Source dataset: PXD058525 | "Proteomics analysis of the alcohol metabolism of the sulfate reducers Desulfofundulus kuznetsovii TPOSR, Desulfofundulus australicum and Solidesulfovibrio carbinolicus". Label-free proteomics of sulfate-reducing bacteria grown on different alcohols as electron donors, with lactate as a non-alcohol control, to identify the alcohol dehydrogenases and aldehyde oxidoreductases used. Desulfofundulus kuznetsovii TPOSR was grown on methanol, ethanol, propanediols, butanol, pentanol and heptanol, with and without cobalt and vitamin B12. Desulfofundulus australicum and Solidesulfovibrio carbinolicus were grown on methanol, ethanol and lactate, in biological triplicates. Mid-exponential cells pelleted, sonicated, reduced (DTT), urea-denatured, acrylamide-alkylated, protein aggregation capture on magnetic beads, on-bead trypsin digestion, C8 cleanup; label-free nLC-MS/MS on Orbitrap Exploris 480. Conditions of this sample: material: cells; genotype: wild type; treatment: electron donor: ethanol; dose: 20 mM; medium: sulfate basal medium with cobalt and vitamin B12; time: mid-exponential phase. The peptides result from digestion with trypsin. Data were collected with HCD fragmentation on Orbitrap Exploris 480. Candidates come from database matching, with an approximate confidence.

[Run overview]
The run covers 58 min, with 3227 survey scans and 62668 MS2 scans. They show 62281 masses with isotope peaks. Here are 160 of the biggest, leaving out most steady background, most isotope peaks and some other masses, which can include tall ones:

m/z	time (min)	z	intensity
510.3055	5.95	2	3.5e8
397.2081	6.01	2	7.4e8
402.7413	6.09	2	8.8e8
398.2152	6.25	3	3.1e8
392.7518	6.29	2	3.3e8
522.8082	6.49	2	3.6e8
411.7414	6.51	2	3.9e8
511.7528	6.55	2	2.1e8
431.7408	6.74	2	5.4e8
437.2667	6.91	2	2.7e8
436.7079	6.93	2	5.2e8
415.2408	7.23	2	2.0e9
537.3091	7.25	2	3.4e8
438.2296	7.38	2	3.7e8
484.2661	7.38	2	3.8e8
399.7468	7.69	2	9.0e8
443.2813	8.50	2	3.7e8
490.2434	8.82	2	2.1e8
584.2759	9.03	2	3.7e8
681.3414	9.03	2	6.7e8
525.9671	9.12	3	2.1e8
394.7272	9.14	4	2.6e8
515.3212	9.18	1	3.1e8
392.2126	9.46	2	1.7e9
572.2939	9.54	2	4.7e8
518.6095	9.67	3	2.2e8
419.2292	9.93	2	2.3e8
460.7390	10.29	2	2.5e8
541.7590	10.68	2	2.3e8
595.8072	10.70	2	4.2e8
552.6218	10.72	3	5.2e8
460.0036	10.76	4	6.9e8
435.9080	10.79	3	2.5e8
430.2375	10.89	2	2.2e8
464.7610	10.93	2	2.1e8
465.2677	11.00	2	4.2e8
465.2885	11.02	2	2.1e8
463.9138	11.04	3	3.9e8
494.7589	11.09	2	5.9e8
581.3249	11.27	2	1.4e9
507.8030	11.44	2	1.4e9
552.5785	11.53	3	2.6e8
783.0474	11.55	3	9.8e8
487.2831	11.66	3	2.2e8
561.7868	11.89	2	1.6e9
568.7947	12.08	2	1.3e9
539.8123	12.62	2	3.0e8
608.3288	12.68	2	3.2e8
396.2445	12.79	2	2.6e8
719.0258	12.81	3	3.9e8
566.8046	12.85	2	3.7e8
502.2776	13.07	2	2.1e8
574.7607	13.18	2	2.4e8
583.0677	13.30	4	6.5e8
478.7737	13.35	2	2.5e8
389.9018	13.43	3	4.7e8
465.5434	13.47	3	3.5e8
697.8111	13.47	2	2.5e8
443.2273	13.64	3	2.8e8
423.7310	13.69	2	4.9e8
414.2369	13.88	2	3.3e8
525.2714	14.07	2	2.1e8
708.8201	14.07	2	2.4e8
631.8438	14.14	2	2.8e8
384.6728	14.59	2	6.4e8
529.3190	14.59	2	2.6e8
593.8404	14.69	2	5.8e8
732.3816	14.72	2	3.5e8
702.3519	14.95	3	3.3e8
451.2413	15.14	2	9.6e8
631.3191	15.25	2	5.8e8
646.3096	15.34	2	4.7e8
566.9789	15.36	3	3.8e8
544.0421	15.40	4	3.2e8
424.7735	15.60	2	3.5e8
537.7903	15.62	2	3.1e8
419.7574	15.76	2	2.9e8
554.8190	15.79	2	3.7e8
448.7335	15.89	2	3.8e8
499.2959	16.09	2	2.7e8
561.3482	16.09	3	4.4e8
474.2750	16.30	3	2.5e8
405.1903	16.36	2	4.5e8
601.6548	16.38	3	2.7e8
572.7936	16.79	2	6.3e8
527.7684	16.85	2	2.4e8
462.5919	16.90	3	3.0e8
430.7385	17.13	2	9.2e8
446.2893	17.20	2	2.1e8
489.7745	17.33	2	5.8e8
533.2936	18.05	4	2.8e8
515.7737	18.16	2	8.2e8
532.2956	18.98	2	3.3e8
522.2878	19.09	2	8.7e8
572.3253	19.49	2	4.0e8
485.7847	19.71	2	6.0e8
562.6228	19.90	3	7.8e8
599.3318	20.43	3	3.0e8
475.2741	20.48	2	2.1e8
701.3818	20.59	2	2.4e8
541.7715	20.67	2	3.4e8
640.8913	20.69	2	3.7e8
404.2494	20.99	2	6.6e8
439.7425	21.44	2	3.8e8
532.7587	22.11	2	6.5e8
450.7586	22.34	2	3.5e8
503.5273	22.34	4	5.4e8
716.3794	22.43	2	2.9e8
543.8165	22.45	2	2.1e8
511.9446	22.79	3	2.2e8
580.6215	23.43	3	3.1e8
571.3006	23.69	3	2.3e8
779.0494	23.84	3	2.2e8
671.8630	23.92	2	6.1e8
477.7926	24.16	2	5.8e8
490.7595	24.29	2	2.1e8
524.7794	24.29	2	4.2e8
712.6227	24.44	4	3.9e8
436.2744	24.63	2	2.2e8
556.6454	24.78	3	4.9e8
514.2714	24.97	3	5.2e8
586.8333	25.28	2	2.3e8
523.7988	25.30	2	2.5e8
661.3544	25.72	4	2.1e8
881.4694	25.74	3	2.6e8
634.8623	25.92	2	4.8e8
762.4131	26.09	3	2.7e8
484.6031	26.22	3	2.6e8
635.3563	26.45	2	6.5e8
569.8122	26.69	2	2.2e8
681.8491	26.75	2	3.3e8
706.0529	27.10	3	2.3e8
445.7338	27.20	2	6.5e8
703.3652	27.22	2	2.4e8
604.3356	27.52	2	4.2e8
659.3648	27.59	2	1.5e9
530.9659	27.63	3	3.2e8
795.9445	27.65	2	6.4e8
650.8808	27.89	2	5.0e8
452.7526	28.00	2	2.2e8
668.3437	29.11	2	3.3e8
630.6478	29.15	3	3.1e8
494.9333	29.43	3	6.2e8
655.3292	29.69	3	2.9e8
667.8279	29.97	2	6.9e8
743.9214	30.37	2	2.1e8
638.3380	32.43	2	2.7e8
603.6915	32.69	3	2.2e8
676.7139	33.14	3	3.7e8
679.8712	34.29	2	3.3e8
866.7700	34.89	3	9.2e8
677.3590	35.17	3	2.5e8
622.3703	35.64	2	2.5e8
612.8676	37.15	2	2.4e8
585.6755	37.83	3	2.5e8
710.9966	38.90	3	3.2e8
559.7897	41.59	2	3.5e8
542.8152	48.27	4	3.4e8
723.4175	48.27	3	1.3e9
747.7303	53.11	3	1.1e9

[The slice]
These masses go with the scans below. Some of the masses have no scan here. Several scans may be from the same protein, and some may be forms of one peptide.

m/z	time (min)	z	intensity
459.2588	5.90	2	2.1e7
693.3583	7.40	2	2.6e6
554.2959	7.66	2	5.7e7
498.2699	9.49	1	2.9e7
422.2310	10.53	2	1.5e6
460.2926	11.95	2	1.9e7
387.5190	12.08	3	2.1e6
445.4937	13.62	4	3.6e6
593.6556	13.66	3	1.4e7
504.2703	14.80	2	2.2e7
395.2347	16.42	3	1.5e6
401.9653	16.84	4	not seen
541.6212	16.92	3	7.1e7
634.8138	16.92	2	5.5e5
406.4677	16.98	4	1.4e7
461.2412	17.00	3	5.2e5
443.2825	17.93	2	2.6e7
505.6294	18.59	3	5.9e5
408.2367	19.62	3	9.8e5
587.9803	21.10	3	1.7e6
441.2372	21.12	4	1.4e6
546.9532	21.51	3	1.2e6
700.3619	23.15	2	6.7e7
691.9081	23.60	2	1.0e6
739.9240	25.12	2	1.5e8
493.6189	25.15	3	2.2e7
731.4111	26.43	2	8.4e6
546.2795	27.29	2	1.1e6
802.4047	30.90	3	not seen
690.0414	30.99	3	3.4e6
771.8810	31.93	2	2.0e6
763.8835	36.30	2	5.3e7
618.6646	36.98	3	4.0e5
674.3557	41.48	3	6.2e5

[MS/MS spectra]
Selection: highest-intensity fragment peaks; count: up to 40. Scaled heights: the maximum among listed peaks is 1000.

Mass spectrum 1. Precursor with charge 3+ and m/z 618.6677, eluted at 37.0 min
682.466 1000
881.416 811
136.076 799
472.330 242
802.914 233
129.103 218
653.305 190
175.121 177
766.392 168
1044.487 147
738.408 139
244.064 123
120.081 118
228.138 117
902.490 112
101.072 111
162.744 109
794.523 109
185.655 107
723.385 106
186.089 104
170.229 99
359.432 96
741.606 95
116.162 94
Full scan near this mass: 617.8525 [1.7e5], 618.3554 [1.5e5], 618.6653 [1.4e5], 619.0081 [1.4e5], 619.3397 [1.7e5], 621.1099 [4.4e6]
Putative peptide: RGEFYLDYQPILALR [90%]
Source protein: Histidine kinase (C3Y92_00640, A0A4P6HHJ8, Solidesulfovibrio carbinolicus)
Fragment assignments:
682.466	y6
881.416	b7
136.076	immonium Y
472.330	y4
653.305	b5
175.121	y1
766.392	b6
1044.487	b8
120.081	immonium F
101.072	immonium Q

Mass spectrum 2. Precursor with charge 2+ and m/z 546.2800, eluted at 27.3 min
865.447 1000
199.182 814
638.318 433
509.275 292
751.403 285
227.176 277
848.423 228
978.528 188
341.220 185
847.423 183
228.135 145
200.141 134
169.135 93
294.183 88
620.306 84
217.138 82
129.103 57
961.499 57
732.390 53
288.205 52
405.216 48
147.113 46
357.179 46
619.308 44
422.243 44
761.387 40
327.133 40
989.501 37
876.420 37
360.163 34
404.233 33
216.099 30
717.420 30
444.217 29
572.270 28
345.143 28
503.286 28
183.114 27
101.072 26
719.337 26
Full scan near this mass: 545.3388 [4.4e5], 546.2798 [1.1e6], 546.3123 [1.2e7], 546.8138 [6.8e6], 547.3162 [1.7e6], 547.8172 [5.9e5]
Putative peptide: LMDLESDLR [90%]
Source protein: Histidine kinase (C3Y92_00640, A0A4P6HHJ8, Solidesulfovibrio carbinolicus)
Fragment assignments:
847.423	y7
217.138	a2
732.390	y6
288.205	y2
619.308	y5
360.163	b3
Probably co-isolated: LLNIESQFK, 2+, precursor 546.31. Ions: y1 147.113, b2 227.176, y2 294.183, b3 341.220, y3 422.243, y4 509.275, y5 638.318, y6 751.403, y7 865.447, y8 978.528

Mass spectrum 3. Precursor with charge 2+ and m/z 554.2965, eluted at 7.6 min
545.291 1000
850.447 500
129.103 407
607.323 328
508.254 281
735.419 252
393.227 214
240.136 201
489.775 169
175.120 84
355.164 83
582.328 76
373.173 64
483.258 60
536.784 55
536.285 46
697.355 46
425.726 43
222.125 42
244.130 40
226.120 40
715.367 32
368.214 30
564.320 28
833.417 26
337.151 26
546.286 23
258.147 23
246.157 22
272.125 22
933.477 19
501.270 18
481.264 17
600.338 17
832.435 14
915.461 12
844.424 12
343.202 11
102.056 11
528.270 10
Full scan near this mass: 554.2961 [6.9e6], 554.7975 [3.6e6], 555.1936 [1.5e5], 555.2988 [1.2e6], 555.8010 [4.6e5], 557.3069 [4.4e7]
Putative peptide: EKDKVDFAR [99%]
Source protein: ATP synthase epsilon chain (atpC, A0A4P6HU83, Solidesulfovibrio carbinolicus)
Fragment assignments:
545.291	p-H2O^2
850.447	y7
607.323	y5
508.254	y4
735.419	y6
393.227	y3
240.136	b2-H2O
489.775	y8^2
175.120	y1
355.164	b3-H2O
582.328	b5-H2O
373.173	b3
483.258	b4-H2O
697.355	b6-H2O
425.726	y7^2
244.130	int. KD
715.367	b6
368.214	y6^2
833.417	y7-NH3
258.147	b2
246.157	y2
933.477	b8
501.270	b4
481.264	y8-NH3^2
600.338	b5
832.435	y7-H2O
915.461	b8-H2O
844.424	b7-H2O
343.202	int. DKV
102.056	a1

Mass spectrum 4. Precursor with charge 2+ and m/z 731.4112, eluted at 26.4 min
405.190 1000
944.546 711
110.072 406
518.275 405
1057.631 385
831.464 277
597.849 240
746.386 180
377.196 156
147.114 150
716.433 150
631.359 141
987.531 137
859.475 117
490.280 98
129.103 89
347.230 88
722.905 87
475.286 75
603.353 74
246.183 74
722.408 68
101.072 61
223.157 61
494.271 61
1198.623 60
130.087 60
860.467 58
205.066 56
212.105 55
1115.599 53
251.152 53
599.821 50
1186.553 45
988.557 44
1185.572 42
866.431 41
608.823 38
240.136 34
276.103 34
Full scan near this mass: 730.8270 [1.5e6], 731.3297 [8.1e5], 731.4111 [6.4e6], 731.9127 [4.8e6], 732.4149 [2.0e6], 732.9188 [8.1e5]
Putative peptide: N[Ammonia-loss]GIHIIDLQQTVK [70%] / anything else [30%]
Source protein: Small ribosomal subunit protein uS2 (rpsB, A0A4P6HGZ6, Solidesulfovibrio carbinolicus), if the peptide is right
Fragment assignments:
405.190	b4
944.546	y8
110.072	immonium H
518.275	b5
1057.631	y9
831.464	y7
597.849	y10^2
746.386	b7
377.196	a4
147.114	y1
716.433	y6
631.359	b6
987.531	b9
859.475	b8
490.280	a5
129.103	y1-H2O
347.230	y3
722.905	p-NH3^2
475.286	y4
603.353	y5
246.183	y2
722.408	p-H2O^2
101.072	immonium Q
223.157	int. IH-CO
494.271	b9^2
1198.623	b11-H2O
130.087	y1-NH3
1115.599	b10
251.152	int. IH
599.821	b11-H2O^2
608.823	b11^2
240.136	a3

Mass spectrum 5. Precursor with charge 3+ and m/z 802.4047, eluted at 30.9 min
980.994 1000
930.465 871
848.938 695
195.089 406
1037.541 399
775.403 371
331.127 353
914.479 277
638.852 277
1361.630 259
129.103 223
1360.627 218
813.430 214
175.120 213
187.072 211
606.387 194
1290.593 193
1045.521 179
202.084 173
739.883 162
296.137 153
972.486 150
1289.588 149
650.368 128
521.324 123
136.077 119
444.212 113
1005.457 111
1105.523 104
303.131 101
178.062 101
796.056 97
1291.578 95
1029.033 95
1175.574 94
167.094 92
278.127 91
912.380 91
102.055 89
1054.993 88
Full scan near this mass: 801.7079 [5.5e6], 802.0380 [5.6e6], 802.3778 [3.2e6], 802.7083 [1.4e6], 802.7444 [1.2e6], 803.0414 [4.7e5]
Putative peptide: unknown
Several fragments fit a peptide of similar m/z: GHTVTFDDGIADEMTYEAFKR, 3+, precursor 801.70. Ions: y1 175.120, b2 195.089, b3 296.137, y6 813.430, y7 914.479, y10 1289.588, y11 1360.627

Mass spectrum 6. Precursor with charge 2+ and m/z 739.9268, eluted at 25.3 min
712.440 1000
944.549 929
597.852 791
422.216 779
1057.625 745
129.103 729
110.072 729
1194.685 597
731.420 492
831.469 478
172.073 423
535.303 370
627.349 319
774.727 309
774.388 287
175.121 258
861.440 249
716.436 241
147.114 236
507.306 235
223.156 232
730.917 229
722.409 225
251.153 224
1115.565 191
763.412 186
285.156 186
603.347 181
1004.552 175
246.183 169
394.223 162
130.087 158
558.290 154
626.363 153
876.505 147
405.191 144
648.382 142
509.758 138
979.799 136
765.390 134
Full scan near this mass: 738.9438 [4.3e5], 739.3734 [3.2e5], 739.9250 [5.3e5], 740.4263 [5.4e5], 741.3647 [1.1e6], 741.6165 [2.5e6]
Putative peptide: NGIHIIDLQQTVK [99%]
Source protein: Small ribosomal subunit protein uS2 (rpsB, A0A4P6HGZ6, Solidesulfovibrio carbinolicus)
Fragment assignments:
944.549	y8
597.852	y10^2
422.216	b4
1057.625	y9
129.103	y1-H2O
110.072	immonium H
1194.685	y10
731.420	p-NH3^2
831.469	y7
172.073	b2
535.303	b5
716.436	y6
147.114	y1
507.306	a5
223.156	int. IH-CO
730.917	p-H2O^2
251.153	int. IH
1115.565	b10-NH3
763.412	b7
285.156	b3
603.347	y5
1004.552	b9
246.183	y2
394.223	a4
130.087	y1-NH3
558.290	b10-NH3^2
876.505	b8
405.191	b4-NH3
648.382	b6

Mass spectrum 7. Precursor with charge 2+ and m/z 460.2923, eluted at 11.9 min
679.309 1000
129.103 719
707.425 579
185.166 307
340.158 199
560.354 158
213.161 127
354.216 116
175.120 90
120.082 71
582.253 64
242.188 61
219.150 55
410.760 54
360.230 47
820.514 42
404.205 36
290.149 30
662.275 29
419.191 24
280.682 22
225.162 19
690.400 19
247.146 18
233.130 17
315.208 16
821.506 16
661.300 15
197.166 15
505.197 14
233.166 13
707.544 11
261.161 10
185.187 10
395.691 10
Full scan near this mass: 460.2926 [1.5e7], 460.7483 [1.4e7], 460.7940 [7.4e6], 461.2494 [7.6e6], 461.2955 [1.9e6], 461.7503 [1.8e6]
Putative peptide: VIFVGTKR [99%]
Source protein: Small ribosomal subunit protein uS2 (rpsB, A0A4P6HGZ6, Solidesulfovibrio carbinolicus)
Fragment assignments:
707.425	y6
185.166	a2
560.354	y5
213.161	b2
354.216	y6^2
175.120	y1
120.082	immonium F
219.150	int. FV-CO
410.760	y7^2
360.230	b3
820.514	y7
280.682	y5^2
690.400	y6-NH3
247.146	int. FV
233.166	int. IF-CO
261.161	int. IF

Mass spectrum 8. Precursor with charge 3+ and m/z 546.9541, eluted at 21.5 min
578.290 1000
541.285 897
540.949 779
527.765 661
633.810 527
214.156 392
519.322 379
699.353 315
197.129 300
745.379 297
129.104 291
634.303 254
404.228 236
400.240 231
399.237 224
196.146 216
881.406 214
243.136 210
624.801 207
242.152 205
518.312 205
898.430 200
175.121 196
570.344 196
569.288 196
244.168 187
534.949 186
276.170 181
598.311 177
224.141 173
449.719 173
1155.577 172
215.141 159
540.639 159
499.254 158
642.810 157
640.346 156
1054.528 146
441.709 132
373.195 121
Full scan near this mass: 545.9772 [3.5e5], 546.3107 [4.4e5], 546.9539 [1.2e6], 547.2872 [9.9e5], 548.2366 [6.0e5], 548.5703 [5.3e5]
Putative peptide: QLLETGVH[Oxidation]FGHQTR [90%]
Source protein: Small ribosomal subunit protein uS2 (rpsB, A0A4P6HGZ6, Solidesulfovibrio carbinolicus)
Fragment assignments:
578.290	y10^2
541.285	y4
540.949	p-H2O^3
527.765	y9^2
633.810	y11-H2O^2
214.156	a2
699.353	y12^2
745.379	y6
634.303	y11-NH3^2
404.228	y3
881.406	y7-NH3
243.136	int. LE
242.152	b2
898.430	y7
175.121	y1
569.288	y10-H2O^2
276.170	y2
598.311	y5
224.141	b2-H2O
449.719	y7^2
1155.577	y10
215.141	int. LE-CO
499.254	y8^2
642.810	y11^2
1054.528	y9
373.195	y6^2

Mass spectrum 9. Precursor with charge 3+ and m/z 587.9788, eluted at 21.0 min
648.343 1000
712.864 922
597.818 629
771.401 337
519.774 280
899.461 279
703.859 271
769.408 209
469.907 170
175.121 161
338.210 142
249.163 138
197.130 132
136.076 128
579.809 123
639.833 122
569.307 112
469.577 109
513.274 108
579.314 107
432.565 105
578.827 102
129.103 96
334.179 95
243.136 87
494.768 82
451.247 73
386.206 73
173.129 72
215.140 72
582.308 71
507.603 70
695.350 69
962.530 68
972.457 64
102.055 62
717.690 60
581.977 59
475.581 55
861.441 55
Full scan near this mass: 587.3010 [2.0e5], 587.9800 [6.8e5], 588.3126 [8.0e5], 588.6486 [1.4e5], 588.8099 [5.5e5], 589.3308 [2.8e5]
Putative peptide: [Gln->pyro-Glu]-QLLETGVHFGHQTRR [99%]
Source protein: Small ribosomal subunit protein uS2 (rpsB, A0A4P6HGZ6, Solidesulfovibrio carbinolicus)
Fragment assignments:
648.343	y11^2
712.864	y12^2
597.818	y10^2
519.774	y8^2
703.859	y12-H2O^2
769.408	y13^2
175.121	y1
338.210	b3
197.130	a2
639.833	y11-NH3^2
569.307	y9^2
513.274	y13^3
243.136	int. LE
451.247	y7^2
215.140	int. LE-CO
582.308	p-NH3^3
102.055	immonium E
581.977	p-H2O^3
475.581	y12^3

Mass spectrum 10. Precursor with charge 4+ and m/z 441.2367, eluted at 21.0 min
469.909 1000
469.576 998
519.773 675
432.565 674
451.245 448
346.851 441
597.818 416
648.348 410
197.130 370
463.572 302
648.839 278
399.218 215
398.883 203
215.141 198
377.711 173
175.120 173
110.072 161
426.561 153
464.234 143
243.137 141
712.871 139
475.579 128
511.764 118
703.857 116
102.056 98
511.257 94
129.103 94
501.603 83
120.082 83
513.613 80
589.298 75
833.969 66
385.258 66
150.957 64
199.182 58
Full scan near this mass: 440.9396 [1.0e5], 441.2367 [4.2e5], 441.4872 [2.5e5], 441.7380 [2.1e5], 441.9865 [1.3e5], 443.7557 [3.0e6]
Same neutral mass as scan 9, in a different charge state and at about the same time. The peaks in common include that scan's y1, y7^2, y8^2, y10^2, y11^2, y12^2 and y12^3.
Putative peptide: [Gln->pyro-Glu]-QLLETGVHFGHQTRR [99%]
Source protein: Small ribosomal subunit protein uS2 (rpsB, A0A4P6HGZ6, Solidesulfovibrio carbinolicus)
Fragment assignments:
519.773	y8^2
432.565	y11^3
451.245	y7^2
346.851	y8^3
597.818	y10^2
648.348	y11^2
197.130	a2
399.218	y10^3 13C
398.883	y10^3
215.141	int. LE-CO
377.711	y6^2
175.120	y1
110.072	immonium H
243.137	int. LE
712.871	y12^2
475.579	y12^3
703.857	y12-H2O^2
102.056	immonium E
511.257	y8-NH3^2
120.082	immonium F
589.298	y10-NH3^2

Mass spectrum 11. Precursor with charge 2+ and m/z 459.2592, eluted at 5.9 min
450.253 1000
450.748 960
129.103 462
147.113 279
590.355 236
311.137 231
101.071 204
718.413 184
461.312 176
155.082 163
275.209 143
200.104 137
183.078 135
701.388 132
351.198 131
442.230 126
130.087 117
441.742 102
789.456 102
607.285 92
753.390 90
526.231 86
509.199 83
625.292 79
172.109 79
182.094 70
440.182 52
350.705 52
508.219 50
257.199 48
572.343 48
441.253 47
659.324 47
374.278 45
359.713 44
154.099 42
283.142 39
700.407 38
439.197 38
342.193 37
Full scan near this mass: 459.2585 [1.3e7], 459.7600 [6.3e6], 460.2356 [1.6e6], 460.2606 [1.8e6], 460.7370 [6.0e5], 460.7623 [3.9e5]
Putative peptide: QAQESVKK [99%]
Source protein: Small ribosomal subunit protein uS2 (rpsB, A0A4P6HGZ6, Solidesulfovibrio carbinolicus)
Fragment assignments:
450.253	p-H2O^2
450.748	p-NH3^2
129.103	y1-H2O
147.113	y1
590.355	y5
311.137	b3-NH3
101.071	a1
718.413	y6
461.312	y4
275.209	y2
200.104	b2
183.078	b2-NH3
701.388	y6-NH3
351.198	y6-NH3^2
130.087	y1-NH3
789.456	y7
753.390	b7-H2O
526.231	b5-H2O
625.292	b6-H2O
172.109	a2
182.094	b2-H2O
440.182	b4-NH3
350.705	y6-H2O^2
257.199	y2-H2O
572.343	y5-H2O
374.278	y3
359.713	y6^2
700.407	y6-H2O
439.197	b4-H2O

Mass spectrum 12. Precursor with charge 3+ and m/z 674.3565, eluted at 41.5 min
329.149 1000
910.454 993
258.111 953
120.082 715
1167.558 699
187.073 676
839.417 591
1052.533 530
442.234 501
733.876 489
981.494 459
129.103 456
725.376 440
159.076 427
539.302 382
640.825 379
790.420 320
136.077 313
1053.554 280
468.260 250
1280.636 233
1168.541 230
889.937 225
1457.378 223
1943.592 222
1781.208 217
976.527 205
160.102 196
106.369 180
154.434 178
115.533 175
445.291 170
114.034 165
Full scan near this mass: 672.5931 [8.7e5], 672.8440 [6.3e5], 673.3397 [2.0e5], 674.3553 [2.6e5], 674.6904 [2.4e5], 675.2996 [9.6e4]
Putative peptide: DAAALLSVIDAAANGEAGHVR [99%]
Source protein: Histidine kinase (C3Y92_00640, A0A4P6HHJ8, Solidesulfovibrio carbinolicus)
Fragment assignments:
329.149	b4
910.454	y9
258.111	b3
1167.558	y12
187.073	b2
839.417	y8
1052.533	y11
442.234	b5
733.876	y15^2
981.494	y10
725.376	y7
159.076	a2
640.825	y13^2
790.420	y16^2
1280.636	y13

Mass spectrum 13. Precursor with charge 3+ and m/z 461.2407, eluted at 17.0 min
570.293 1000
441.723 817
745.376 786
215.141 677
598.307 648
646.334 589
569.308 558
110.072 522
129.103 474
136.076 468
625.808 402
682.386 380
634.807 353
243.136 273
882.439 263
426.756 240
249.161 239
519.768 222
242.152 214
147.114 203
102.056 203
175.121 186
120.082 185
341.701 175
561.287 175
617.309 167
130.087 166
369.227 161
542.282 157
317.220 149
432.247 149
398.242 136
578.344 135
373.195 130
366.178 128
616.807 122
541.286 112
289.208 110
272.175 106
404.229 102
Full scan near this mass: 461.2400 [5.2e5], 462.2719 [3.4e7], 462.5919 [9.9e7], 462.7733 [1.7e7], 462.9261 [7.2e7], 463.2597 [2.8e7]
Against scan 8, the neutral mass is about 257.14 Da lighter. The peaks in common include that scan's y1, y3, y4, y5, y6 and y6^2.
Putative peptide: LETGVHFGHQTR [99%]
Source protein: Small ribosomal subunit protein uS2 (rpsB, A0A4P6HGZ6, Solidesulfovibrio carbinolicus)
Fragment assignments:
570.293	y10^2
441.723	y7^2
745.376	y6
215.141	a2
598.307	y5
110.072	immonium H
625.808	y11-H2O^2
634.807	y11^2
243.136	b2
882.439	y7
519.768	y9^2
102.056	immonium E
175.121	y1
120.082	immonium F
561.287	y10-H2O^2
373.195	y6^2
541.286	y4
404.229	y3

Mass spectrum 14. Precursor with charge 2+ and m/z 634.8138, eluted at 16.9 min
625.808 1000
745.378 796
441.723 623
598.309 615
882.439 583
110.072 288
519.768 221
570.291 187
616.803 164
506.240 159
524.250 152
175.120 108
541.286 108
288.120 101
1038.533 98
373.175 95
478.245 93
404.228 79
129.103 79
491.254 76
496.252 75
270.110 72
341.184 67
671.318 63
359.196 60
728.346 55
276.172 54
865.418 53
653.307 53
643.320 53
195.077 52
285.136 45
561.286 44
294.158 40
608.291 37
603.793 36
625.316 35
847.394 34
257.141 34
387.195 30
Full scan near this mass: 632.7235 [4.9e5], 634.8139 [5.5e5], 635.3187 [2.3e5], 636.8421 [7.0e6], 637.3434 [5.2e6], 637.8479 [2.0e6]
Compared with scan 13, the neutral mass is about 113.09 Da lighter. Shared peaks include that scan's y3, y4, y5, y6, y7, y7^2, y9^2 and y10^2.
Putative peptide: ETGVHFGHQTR [99%]
Source protein: Small ribosomal subunit protein uS2 (rpsB, A0A4P6HGZ6, Solidesulfovibrio carbinolicus)
Fragment assignments:
625.808	p-H2O^2
745.378	y6
441.723	y7^2
598.309	y5
882.439	y7
110.072	immonium H
519.768	y9^2
570.291	y10^2
506.240	b5-H2O
524.250	b5
175.120	y1
541.286	y4
288.120	b3
1038.533	y9
404.228	y3
491.254	y8^2
496.252	a5
270.110	b3-H2O
671.318	b6
728.346	b7
865.418	y7-NH3
653.307	b6-H2O
643.320	a6
285.136	int. HF
561.286	y10-H2O^2
294.158	int. GVH
847.394	b8-H2O
257.141	int. HF-CO

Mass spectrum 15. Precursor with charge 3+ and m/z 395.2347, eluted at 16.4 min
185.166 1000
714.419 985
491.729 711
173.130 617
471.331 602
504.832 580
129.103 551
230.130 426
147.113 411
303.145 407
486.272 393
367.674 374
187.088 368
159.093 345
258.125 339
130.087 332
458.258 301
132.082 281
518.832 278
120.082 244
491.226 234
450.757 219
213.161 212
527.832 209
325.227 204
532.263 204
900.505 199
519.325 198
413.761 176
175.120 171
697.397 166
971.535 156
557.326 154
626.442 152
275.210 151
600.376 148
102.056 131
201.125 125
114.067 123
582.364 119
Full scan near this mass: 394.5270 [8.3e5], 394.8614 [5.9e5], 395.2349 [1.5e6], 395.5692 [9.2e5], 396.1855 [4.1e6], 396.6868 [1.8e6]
Putative peptide: VIAWNEPVKK [99%]
Source protein: Histidine kinase (C3Y92_00640, A0A4P6HHJ8, Solidesulfovibrio carbinolicus)
Fragment assignments:
185.166	a2
714.419	y6
471.331	y4
129.103	y1-H2O
230.130	int. AW-CO
147.113	y1
486.272	y8^2
159.093	immonium W
258.125	int. AW
130.087	y1-NH3
450.757	y7^2
213.161	b2
325.227	int. PVK
900.505	y7
697.397	y6-NH3
971.535	y8
275.210	y2
600.376	y5
102.056	immonium E
582.364	y5-H2O

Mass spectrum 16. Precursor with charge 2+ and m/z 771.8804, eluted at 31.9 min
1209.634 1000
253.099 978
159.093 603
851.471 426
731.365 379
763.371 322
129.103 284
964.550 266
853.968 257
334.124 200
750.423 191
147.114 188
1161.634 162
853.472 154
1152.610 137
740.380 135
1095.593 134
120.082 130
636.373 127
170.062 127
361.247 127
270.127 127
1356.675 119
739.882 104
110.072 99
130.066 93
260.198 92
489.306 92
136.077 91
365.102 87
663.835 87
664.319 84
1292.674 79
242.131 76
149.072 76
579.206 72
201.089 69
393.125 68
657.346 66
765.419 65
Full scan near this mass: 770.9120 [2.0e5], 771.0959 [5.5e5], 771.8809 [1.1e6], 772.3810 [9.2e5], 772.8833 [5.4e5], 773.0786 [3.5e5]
Putative peptide: WM[Oxidation]GGMLTNFQTIK [99%]
Source protein: Small ribosomal subunit protein uS2 (rpsB, A0A4P6HGZ6, Solidesulfovibrio carbinolicus)
Fragment assignments:
1209.634	y11
159.093	immonium W
851.471	y7
763.371	p-NH3^2
129.103	y1-H2O
964.550	y8
334.124	b2
750.423	y6
147.114	y1
1152.610	y10
740.380	p-CH4SO^2 13C
1095.593	y9
120.082	immonium F
636.373	y5
361.247	y3
270.127	b2-CH4SO
1356.675	y12
739.882	p-CH4SO^2
260.198	y2
489.306	y4
1292.674	y12-CH4SO
579.206	b5
393.125	int. M[Oxidation]GGM

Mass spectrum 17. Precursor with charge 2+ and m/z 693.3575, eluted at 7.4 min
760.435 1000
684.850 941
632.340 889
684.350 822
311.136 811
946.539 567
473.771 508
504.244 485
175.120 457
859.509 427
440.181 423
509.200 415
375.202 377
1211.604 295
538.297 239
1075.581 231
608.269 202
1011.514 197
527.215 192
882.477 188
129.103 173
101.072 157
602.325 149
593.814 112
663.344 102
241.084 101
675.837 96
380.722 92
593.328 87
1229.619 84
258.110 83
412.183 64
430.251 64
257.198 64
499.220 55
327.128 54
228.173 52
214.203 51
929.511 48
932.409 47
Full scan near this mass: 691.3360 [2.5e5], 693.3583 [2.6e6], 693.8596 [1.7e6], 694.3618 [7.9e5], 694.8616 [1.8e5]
Putative peptide: [Gln->pyro-Glu]-QAQESVKKEAER [99%]
Source protein: Small ribosomal subunit protein uS2 (rpsB, A0A4P6HGZ6, Solidesulfovibrio carbinolicus)
Fragment assignments:
760.435	y6
684.850	p-NH3^2
632.340	y5
684.350	p-H2O^2
311.136	b3
946.539	y8
473.771	y8^2
504.244	y4
175.120	y1
859.509	y7
440.181	b4
509.200	b5-H2O
375.202	y3
1211.604	b11
538.297	y9^2
1075.581	y9
608.269	b6-H2O
1011.514	b9
527.215	b5
882.477	b8
101.072	immonium Q
602.325	y10^2
593.814	y10-NH3^2
380.722	y6^2
593.328	y10-H2O^2
258.110	int. QE
412.183	a4
430.251	y7^2
257.198	int. KK
499.220	a5
228.173	int. VK
929.511	y8-NH3

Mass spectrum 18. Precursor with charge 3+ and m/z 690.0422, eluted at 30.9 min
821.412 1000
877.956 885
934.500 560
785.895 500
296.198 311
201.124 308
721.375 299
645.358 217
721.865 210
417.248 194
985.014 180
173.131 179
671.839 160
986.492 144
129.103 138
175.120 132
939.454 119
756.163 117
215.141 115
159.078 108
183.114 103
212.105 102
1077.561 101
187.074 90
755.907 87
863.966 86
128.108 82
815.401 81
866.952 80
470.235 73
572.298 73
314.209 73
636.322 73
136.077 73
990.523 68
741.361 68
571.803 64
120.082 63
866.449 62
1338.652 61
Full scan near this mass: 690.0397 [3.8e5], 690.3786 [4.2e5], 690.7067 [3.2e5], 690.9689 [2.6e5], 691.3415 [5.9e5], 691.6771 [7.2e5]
Putative peptide: VTILAEVAERPEDIDIER [99%]
Source protein: ATP synthase epsilon chain (atpC, A0A4P6HU83, Solidesulfovibrio carbinolicus)
Fragment assignments:
821.412	y14^2
877.956	y15^2
934.500	y16^2
785.895	y13^2
296.198	b3-H2O
201.124	b2
721.375	y12^2
645.358	y5
417.248	y3
985.014	y17^2
173.131	a2
671.839	y11^2
986.492	y8
175.120	y1
215.141	int. TI
183.114	b2-H2O
314.209	b3
636.322	y10^2
571.803	y9^2

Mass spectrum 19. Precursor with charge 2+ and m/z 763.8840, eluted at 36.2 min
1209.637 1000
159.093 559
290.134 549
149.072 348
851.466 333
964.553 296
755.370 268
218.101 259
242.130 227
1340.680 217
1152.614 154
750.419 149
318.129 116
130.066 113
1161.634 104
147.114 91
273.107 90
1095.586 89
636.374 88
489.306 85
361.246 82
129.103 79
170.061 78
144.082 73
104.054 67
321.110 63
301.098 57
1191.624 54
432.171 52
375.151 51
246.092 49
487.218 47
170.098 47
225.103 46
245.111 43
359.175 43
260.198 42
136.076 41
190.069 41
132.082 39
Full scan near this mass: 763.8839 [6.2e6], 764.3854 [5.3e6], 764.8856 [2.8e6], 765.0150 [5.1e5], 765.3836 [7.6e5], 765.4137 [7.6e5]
Relative to scan 16, the neutral mass is about 15.99 Da lighter. The peaks in common include scan 16's y4, y5, y6, y7, y8, y9, y10 and y11. Moved by the same mass: that scan's b2 to 318.129, y12 to 1340.680.
Putative peptide: WMGGMLTNFQTIK [99%]
Source protein: Small ribosomal subunit protein uS2 (rpsB, A0A4P6HGZ6, Solidesulfovibrio carbinolicus)
Fragment assignments:
1209.637	y11
159.093	immonium W
290.134	a2
851.466	y7
964.553	y8
755.370	p-NH3^2
1340.680	y12
1152.614	y10
750.419	y6
318.129	b2
147.114	y1
1095.586	y9
636.374	y5
489.306	y4
361.246	y3
129.103	y1-H2O
104.054	immonium M
1191.624	y11-H2O
432.171	b4
375.151	b3
246.092	int. MGG
359.175	int. GGML
260.198	y2

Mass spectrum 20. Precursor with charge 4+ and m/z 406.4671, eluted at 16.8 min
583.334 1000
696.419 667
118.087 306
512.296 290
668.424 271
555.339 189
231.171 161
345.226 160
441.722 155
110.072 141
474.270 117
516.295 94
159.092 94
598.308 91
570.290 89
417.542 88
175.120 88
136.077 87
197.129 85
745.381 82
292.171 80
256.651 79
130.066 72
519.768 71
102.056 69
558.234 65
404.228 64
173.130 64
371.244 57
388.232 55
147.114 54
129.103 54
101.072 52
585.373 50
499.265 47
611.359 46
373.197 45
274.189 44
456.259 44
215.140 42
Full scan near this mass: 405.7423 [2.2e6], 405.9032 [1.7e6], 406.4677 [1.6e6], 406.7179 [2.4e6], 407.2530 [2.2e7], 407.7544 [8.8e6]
Compared with scan 8, the neutral mass is about 16.00 Da lighter. Shared peaks include scan 8's y1, y3, y5, y6 and y6^2. Moved by the same mass, divided by the ion's charge: that scan's y7^2 to 441.722, y9^2 to 519.768, y10^2 to 570.290.
Putative peptide: QLLETGVHFGHQTR [99%]
Source protein: Small ribosomal subunit protein uS2 (rpsB, A0A4P6HGZ6, Solidesulfovibrio carbinolicus)
Fragment assignments:
441.722	y7^2
110.072	immonium H
598.308	y5
570.290	y10^2
175.120	y1
745.381	y6
519.768	y9^2
102.056	immonium E
404.228	y3
101.072	a1
373.197	y6^2

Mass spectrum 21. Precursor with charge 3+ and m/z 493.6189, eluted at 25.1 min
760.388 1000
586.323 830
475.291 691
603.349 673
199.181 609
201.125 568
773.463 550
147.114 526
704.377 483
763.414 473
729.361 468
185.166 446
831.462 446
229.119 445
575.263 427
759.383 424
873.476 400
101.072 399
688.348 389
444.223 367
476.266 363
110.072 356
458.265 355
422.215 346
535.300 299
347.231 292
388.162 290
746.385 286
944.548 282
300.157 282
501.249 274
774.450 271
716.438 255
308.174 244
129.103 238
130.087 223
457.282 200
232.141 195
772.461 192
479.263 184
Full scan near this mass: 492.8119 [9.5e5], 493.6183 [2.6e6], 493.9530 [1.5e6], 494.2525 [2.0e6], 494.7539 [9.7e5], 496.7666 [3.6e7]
Same neutral mass as scan 6, in a different charge state and at about the same time. Recurring here: scan 6's b4, b5, b7, y1, y5, y6, y7 and y8.
Putative peptide: NGIHIIDLQQTVK [99%]
Source protein: Small ribosomal subunit protein uS2 (rpsB, A0A4P6HGZ6, Solidesulfovibrio carbinolicus)
Fragment assignments:
586.323	y5-NH3
475.291	y4
603.349	y5
201.125	int. TV
147.114	y1
763.414	b7
831.462	y7
101.072	immonium Q
110.072	immonium H
458.265	y4-NH3
422.215	b4
535.300	b5
347.231	y3
746.385	b7-NH3
944.548	y8
716.438	y6
308.174	int. GIH
129.103	y1-H2O
130.087	y1-NH3
457.282	y4-H2O
479.263	int. HIID
Probably co-isolated: DLALMPDGR, 2+, precursor 494.25. Ions: b2 229.119, y2 232.141, b3 300.157, y4 444.223, y5 575.263, y6 688.348, y7 759.383

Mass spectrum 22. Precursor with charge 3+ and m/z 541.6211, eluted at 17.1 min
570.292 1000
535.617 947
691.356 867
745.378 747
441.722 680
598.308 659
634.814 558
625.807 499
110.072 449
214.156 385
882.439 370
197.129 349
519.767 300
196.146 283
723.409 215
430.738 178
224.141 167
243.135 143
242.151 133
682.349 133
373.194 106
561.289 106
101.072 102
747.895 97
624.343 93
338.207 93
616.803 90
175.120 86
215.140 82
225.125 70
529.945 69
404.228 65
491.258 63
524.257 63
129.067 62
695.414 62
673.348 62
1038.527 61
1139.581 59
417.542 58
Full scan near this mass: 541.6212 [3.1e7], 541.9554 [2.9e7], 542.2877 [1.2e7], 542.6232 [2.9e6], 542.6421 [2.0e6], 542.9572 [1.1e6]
The same neutral mass as scan 20, in a different charge state and at about the same time. Recurring here: that scan's y1, y3, y5, y6, y6^2, y7^2, y9^2 and y10^2.
Putative peptide: QLLETGVHFGHQTR [99%]
Source protein: Small ribosomal subunit protein uS2 (rpsB, A0A4P6HGZ6, Solidesulfovibrio carbinolicus)
Fragment assignments:
570.292	y10^2
535.617	p-H2O^3
691.356	y12^2
745.378	y6
441.722	y7^2
598.308	y5
634.814	y11^2
625.807	y11-H2O^2
110.072	immonium H
214.156	a2
882.439	y7
519.767	y9^2
723.409	b7-H2O
430.738	b8-H2O^2
224.141	b2-H2O
243.135	int. LE
242.151	b2
682.349	y12-H2O^2
373.194	y6^2
561.289	y10-H2O^2
101.072	a1
747.895	y13^2
624.343	b6-H2O
338.207	b3-NH3
175.120	y1
215.140	int. LE-CO
225.125	b2-NH3
404.228	y3
491.258	y8^2
524.257	y4-NH3
1038.527	y9
1139.581	y10

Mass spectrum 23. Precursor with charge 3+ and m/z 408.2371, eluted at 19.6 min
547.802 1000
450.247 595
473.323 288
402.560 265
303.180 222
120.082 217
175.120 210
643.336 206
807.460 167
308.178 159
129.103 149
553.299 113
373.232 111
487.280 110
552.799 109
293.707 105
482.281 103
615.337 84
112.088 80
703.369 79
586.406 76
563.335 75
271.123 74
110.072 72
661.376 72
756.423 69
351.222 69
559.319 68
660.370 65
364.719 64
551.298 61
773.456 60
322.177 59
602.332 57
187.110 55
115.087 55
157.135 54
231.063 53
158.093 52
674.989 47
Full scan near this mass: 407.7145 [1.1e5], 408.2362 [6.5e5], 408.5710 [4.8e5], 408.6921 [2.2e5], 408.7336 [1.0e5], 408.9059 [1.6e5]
Putative peptide: KMRPFIFGAR [99%]
Source protein: Small ribosomal subunit protein uS2 (rpsB, A0A4P6HGZ6, Solidesulfovibrio carbinolicus)
Fragment assignments:
547.802	y9^2
450.247	y4
402.560	p-NH3^3
303.180	y3
120.082	immonium F
175.120	y1
643.336	b5-NH3
807.460	y7
482.281	y8^2
112.088	immonium R-NH3
563.335	y5
756.423	b6-NH3
660.370	b5
773.456	b6
322.177	b5-NH3^2
158.093	y1-NH3

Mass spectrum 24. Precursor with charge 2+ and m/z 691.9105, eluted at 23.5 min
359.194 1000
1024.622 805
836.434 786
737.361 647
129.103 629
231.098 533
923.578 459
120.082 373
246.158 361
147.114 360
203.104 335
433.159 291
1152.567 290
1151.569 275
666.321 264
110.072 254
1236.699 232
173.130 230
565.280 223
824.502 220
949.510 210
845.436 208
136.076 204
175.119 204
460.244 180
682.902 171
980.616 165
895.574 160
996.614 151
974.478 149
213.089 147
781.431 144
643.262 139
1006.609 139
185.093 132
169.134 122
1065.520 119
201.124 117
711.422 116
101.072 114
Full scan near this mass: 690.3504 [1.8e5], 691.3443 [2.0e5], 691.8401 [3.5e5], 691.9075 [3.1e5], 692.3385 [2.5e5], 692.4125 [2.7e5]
Putative peptide: AQLRLEIVTPDK [90%]
Source protein: ATP synthase epsilon chain (atpC, A0A4P6HU83, Solidesulfovibrio carbinolicus)
Fragment assignments:
359.194	y3
1024.622	b9
129.103	y1-H2O
923.578	b8
147.114	y1
1236.699	b11
824.502	b7
460.244	y4
682.902	p-H2O^2
895.574	a8
1006.609	b9-H2O
711.422	b6
101.072	immonium Q
Probably co-isolated: TESDIVATGFDAR, 2+, precursor 691.34. Ions: y1 175.119, b2 231.098, y2 246.158, b4 433.159, y5 565.280, y6 666.321, y7 737.361, y8 836.434, y11 1151.569

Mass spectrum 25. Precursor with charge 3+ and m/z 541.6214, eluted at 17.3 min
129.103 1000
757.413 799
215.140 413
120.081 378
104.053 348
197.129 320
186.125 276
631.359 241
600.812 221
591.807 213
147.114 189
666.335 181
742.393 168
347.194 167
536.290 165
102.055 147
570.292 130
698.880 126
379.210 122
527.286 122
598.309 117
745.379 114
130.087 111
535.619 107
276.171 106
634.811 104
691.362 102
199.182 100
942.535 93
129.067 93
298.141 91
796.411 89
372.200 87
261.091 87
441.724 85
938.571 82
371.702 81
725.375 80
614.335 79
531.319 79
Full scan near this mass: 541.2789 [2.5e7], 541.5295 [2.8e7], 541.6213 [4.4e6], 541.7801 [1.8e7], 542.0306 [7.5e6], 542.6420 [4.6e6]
Same precursor as scan 22 and at about the same time. Recurring here: that scan's y5, y6, y7^2, y10^2, y11^2 and y12^2.
Putative peptide: QLLETGVHFGHQTR [99%]
Source protein: Small ribosomal subunit protein uS2 (rpsB, A0A4P6HGZ6, Solidesulfovibrio carbinolicus)
Fragment assignments:
120.081	immonium F
102.055	immonium E
570.292	y10^2
598.309	y5
745.379	y6
535.619	p-H2O^3
276.171	y2
634.811	y11^2
691.362	y12^2
441.724	y7^2
Probably co-isolated: EIFKNQAMEEGKPEAIAEK, 4+, precursor 541.28. Ions: y1 147.114, y3 347.194, y5 531.319, y7 757.413, y9 942.535

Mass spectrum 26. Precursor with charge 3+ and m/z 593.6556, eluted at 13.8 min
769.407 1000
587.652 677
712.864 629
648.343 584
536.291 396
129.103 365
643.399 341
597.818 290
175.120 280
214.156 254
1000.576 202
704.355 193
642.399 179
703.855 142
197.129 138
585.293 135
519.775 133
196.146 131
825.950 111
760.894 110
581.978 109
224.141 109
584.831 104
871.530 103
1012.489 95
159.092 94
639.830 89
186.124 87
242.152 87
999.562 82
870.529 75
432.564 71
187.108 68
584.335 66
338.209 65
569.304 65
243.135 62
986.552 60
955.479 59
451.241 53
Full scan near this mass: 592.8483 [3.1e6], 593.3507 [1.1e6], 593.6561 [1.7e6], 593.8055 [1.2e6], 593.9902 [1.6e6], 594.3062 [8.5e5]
Against scan 10, this peptide measures about 17.03 Da heavier. The peaks in common include scan 10's y1, y7^2, y8^2, y10^2, y11^2 and y12^2.
Putative peptide: QLLETGVHFGHQTRR [99%]
Source protein: Small ribosomal subunit protein uS2 (rpsB, A0A4P6HGZ6, Solidesulfovibrio carbinolicus)
Fragment assignments:
769.407	y13^2
587.652	p-H2O^3
712.864	y12^2
648.343	y11^2
597.818	y10^2
175.120	y1
214.156	a2
704.355	y12-NH3^2
703.855	y12-H2O^2
519.775	y8^2
825.950	y14^2
760.894	y13-NH3^2
224.141	b2-H2O
639.830	y11-NH3^2
242.152	b2
338.209	b3-NH3
569.304	y9^2
243.135	int. LE
451.241	y7^2

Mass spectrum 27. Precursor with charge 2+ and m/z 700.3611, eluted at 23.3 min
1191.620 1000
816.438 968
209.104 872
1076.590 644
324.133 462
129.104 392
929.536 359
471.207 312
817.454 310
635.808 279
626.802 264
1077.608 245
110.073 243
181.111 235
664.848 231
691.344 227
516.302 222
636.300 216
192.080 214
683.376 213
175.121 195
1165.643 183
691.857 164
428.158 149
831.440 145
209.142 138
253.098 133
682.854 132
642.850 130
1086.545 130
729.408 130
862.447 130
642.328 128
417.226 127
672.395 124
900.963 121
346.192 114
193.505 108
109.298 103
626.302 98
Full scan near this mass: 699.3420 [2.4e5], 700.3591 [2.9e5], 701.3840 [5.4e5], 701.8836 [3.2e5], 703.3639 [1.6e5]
Putative peptide: AHDFISNVVAGGGR [99%]
Source protein: Small ribosomal subunit protein uS2 (rpsB, A0A4P6HGZ6, Solidesulfovibrio carbinolicus)
Fragment assignments:
1191.620	y12
816.438	y9
209.104	b2
1076.590	y11
324.133	b3
929.536	y10
471.207	b4
110.073	immonium H
181.111	a2
664.848	y13^2
691.344	p-H2O^2
516.302	y6
175.121	y1
691.857	p-NH3^2
729.408	y8
417.226	y5
346.192	y4

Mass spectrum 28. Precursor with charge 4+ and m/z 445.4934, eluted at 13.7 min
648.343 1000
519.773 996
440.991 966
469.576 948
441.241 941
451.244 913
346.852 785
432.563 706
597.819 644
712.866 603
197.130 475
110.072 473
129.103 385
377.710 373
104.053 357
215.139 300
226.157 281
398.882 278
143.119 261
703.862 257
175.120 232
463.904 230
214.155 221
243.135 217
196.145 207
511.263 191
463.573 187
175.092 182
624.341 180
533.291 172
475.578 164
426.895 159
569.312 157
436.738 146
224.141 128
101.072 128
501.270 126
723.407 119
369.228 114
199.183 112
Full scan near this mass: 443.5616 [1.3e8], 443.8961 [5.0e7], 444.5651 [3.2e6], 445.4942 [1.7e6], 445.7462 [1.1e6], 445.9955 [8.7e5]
The same neutral mass as scan 26, at another charge and at about the same time. Shared peaks include scan 26's y1, y7^2, y8^2, y9^2, y10^2, y11^2 and y12^2.
Putative peptide: QLLETGVHFGHQTRR [99%]
Source protein: Small ribosomal subunit protein uS2 (rpsB, A0A4P6HGZ6, Solidesulfovibrio carbinolicus)
Fragment assignments:
648.343	y11^2
519.773	y8^2
440.991	p-H2O^4
441.241	p-NH3^4
451.244	y7^2
346.852	y8^3
432.563	y11^3
597.819	y10^2
712.866	y12^2
110.072	immonium H
377.710	y6^2
215.139	int. LE-CO
398.882	y10^3
703.862	y12-H2O^2
175.120	y1
214.155	a2
243.135	int. LE
511.263	y8-NH3^2
624.341	b6-H2O
475.578	y12^3
569.312	y9^2
224.141	b2-H2O
101.072	a1
723.407	b7-H2O

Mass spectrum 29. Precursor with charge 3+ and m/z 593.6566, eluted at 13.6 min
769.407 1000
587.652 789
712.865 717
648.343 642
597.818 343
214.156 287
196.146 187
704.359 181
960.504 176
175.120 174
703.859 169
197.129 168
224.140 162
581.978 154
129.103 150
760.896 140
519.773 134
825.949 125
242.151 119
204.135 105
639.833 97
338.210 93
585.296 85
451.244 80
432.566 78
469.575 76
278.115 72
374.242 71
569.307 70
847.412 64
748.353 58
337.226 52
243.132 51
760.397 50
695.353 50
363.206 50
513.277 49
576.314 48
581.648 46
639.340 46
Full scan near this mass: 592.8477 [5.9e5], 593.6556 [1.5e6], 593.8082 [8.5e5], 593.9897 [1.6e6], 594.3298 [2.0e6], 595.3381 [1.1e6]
Same precursor as scan 26 and at about the same time. The peaks in common include scan 26's y7^2, y8^2, y9^2, y10^2, y11^2, y12^2, y13^2 and y14^2.
Putative peptide: QLLETGVHFGHQTRR [99%]
Source protein: Small ribosomal subunit protein uS2 (rpsB, A0A4P6HGZ6, Solidesulfovibrio carbinolicus)
Fragment assignments:
769.407	y13^2
587.652	p-H2O^3
712.865	y12^2
648.343	y11^2
597.818	y10^2
214.156	a2
704.359	y12-H2O^2 13C
175.120	y1
703.859	y12-H2O^2
224.140	b2-H2O
760.896	y13-NH3^2
519.773	y8^2
825.949	y14^2
242.151	b2
639.833	y11-NH3^2
338.210	b3-NH3
451.244	y7^2
569.307	y9^2
337.226	b3-H2O
760.397	y13-H2O^2
513.277	b9^2
639.340	y11-H2O^2

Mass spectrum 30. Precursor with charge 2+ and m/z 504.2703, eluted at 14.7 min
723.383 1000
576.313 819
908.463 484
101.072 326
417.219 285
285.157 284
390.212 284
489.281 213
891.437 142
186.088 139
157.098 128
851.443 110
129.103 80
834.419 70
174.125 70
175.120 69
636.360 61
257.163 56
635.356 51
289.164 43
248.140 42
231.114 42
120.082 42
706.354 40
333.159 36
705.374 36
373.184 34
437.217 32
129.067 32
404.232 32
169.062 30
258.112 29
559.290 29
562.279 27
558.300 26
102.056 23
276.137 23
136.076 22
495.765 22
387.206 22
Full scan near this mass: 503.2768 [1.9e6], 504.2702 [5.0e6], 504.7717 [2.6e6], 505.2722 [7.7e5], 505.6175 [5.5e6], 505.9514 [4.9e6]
Putative peptide: VGQFSVTNR [99%]
Source protein: Small ribosomal subunit protein uS2 (rpsB, A0A4P6HGZ6, Solidesulfovibrio carbinolicus)
Fragment assignments:
723.383	y6
576.313	y5
908.463	y8
101.072	immonium Q
417.219	y7-H2O^2
285.157	b3
390.212	y3
489.281	y4
891.437	y8-NH3
186.088	int. GQ
157.098	b2
851.443	y7
129.103	a2
834.419	y7-NH3
175.120	y1
257.163	a3
289.164	y2
248.140	int. QF-CO
120.082	immonium F
706.354	y6-NH3
333.159	int. GQF
705.374	y6-H2O
373.184	y3-NH3
559.290	y5-NH3
558.300	y5-H2O
276.137	int. QF

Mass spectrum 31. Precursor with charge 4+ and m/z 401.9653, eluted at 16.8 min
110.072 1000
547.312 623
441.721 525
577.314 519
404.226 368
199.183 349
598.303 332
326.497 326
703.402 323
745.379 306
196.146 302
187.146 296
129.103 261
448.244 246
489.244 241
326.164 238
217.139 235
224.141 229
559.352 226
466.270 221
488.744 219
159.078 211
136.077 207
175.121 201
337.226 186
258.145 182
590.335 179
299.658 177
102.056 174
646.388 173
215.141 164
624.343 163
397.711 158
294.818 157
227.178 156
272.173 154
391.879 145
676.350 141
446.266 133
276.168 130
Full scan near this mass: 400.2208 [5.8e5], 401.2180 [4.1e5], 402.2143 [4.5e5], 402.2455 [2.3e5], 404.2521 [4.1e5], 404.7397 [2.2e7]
Against scan 20, this peptide measures about 18.01 Da lighter. Shared peaks include that scan's y1, y3, y5, y6 and y7^2.
Putative peptide: QLLET[Dehydrated]GVHFGHQTR [70%] / QLLE[Dehydrated]TGVHFGHQTR [15%] / anything else [15%]
Same sequence; the site is what is uncertain.
Source protein: Small ribosomal subunit protein uS2 (rpsB, A0A4P6HGZ6, Solidesulfovibrio carbinolicus)
Fragment assignments for the first candidate:
110.072	immonium H
441.721	y7^2
404.226	y3
598.303	y5
745.379	y6
224.141	b2-H2O
466.270	b4-H2O
175.121	y1
337.226	b3-H2O
299.658	y5^2
102.056	immonium E
624.343	b6
397.711	p-NH3^4
294.818	y7^3
276.168	y2

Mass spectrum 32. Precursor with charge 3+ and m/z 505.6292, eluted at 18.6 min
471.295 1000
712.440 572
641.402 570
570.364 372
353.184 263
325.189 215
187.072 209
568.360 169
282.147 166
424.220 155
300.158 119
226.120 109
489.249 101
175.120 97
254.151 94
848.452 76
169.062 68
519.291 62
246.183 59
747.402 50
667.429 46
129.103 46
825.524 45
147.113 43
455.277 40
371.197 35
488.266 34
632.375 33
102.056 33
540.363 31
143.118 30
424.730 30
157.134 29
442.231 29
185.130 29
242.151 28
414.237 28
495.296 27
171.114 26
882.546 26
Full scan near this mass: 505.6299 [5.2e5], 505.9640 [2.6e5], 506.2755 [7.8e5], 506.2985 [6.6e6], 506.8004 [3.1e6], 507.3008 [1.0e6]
Putative peptide: RLAGGIVTDITDRK [90%]
Source protein: Histidine kinase (C3Y92_00640, A0A4P6HHJ8, Solidesulfovibrio carbinolicus)
Fragment assignments:
568.360	b6
848.452	y7
519.291	y4
747.402	y6
667.429	b7
129.103	y1-H2O
147.113	y1
455.277	b5
632.375	y5
540.363	a6
424.730	y7^2
Probably co-isolated: EGLAAVPQVK, 2+, precursor 506.30. Ions: b2 187.072, y2 246.183, b3 300.158, b4 371.197, b5 442.231, y4 471.295, y5 570.364, y6 641.402, y7 712.440, y8 825.524, y9 882.546

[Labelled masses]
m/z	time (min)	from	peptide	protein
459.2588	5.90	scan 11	QAQESVKK	rpsB
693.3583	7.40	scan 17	[Gln->pyro-Glu]-QAQESVKKEAER	rpsB
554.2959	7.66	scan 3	EKDKVDFAR	atpC
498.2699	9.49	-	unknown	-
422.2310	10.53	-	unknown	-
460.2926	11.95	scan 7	VIFVGTKR	rpsB
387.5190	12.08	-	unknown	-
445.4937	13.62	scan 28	QLLETGVHFGHQTRR	rpsB
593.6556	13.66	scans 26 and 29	QLLETGVHFGHQTRR	rpsB
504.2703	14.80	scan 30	VGQFSVTNR	rpsB
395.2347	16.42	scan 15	VIAWNEPVKK	Histidine kinase (A0A4P6HHJ8)
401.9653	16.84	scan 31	QLLET[Dehydrated]GVHFGHQTR (site uncertain)	rpsB
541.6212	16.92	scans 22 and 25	QLLETGVHFGHQTR	rpsB
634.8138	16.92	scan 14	ETGVHFGHQTR	rpsB
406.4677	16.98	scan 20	QLLETGVHFGHQTR	rpsB
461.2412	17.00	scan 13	LETGVHFGHQTR	rpsB
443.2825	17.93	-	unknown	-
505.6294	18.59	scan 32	RLAGGIVTDITDRK	Histidine kinase (A0A4P6HHJ8)
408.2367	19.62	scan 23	KMRPFIFGAR	rpsB
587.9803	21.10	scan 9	[Gln->pyro-Glu]-QLLETGVHFGHQTRR	rpsB
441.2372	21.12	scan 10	[Gln->pyro-Glu]-QLLETGVHFGHQTRR	rpsB
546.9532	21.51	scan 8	QLLETGVH[Oxidation]FGHQTR	rpsB
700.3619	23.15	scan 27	AHDFISNVVAGGGR	rpsB
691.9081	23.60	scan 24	AQLRLEIVTPDK	atpC
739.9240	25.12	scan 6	NGIHIIDLQQTVK	rpsB
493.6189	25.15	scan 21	NGIHIIDLQQTVK	rpsB
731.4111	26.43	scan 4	N[Ammonia-loss]GIHIIDLQQTVK (uncertain)	rpsB, if the peptide is right
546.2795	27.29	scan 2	LMDLESDLR	Histidine kinase (A0A4P6HHJ8)
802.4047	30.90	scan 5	unknown	-
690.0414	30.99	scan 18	VTILAEVAERPEDIDIER	atpC
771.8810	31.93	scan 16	WM[Oxidation]GGMLTNFQTIK	rpsB
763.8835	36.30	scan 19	WMGGMLTNFQTIK	rpsB
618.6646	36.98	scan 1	RGEFYLDYQPILALR	Histidine kinase (A0A4P6HHJ8)
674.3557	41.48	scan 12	DAAALLSVIDAAANGEAGHVR	Histidine kinase (A0A4P6HHJ8)

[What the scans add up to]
- Scans 1, 2, 12, 15 and 32: 5 peptides of Histidine kinase (C3Y92_00640, A0A4P6HHJ8, Solidesulfovibrio carbinolicus). These scans cover residues 187-207, 315-324, 351-364, 547-555 and 560-574 of its 804 residues.
- Scans 3, 18 and 24: 3 peptides of ATP synthase epsilon chain (atpC, A0A4P6HU83, Solidesulfovibrio carbinolicus). These scans cover residues 2-13, 75-92 and 107-115 of its 134 residues.
- Scans 6, 7, 8, 9, 10, 11, 13, 14, 16, 17, 19, 20, 21, 22, 23, 25, 26, 27, 28, 29, 30 and 31: 12 peptides of Small ribosomal subunit protein uS2 (rpsB, A0A4P6HGZ6, Solidesulfovibrio carbinolicus). These scans cover residues 8-22, 26-48 and 53-108 of its 258 residues. Scan 4 may belong here too.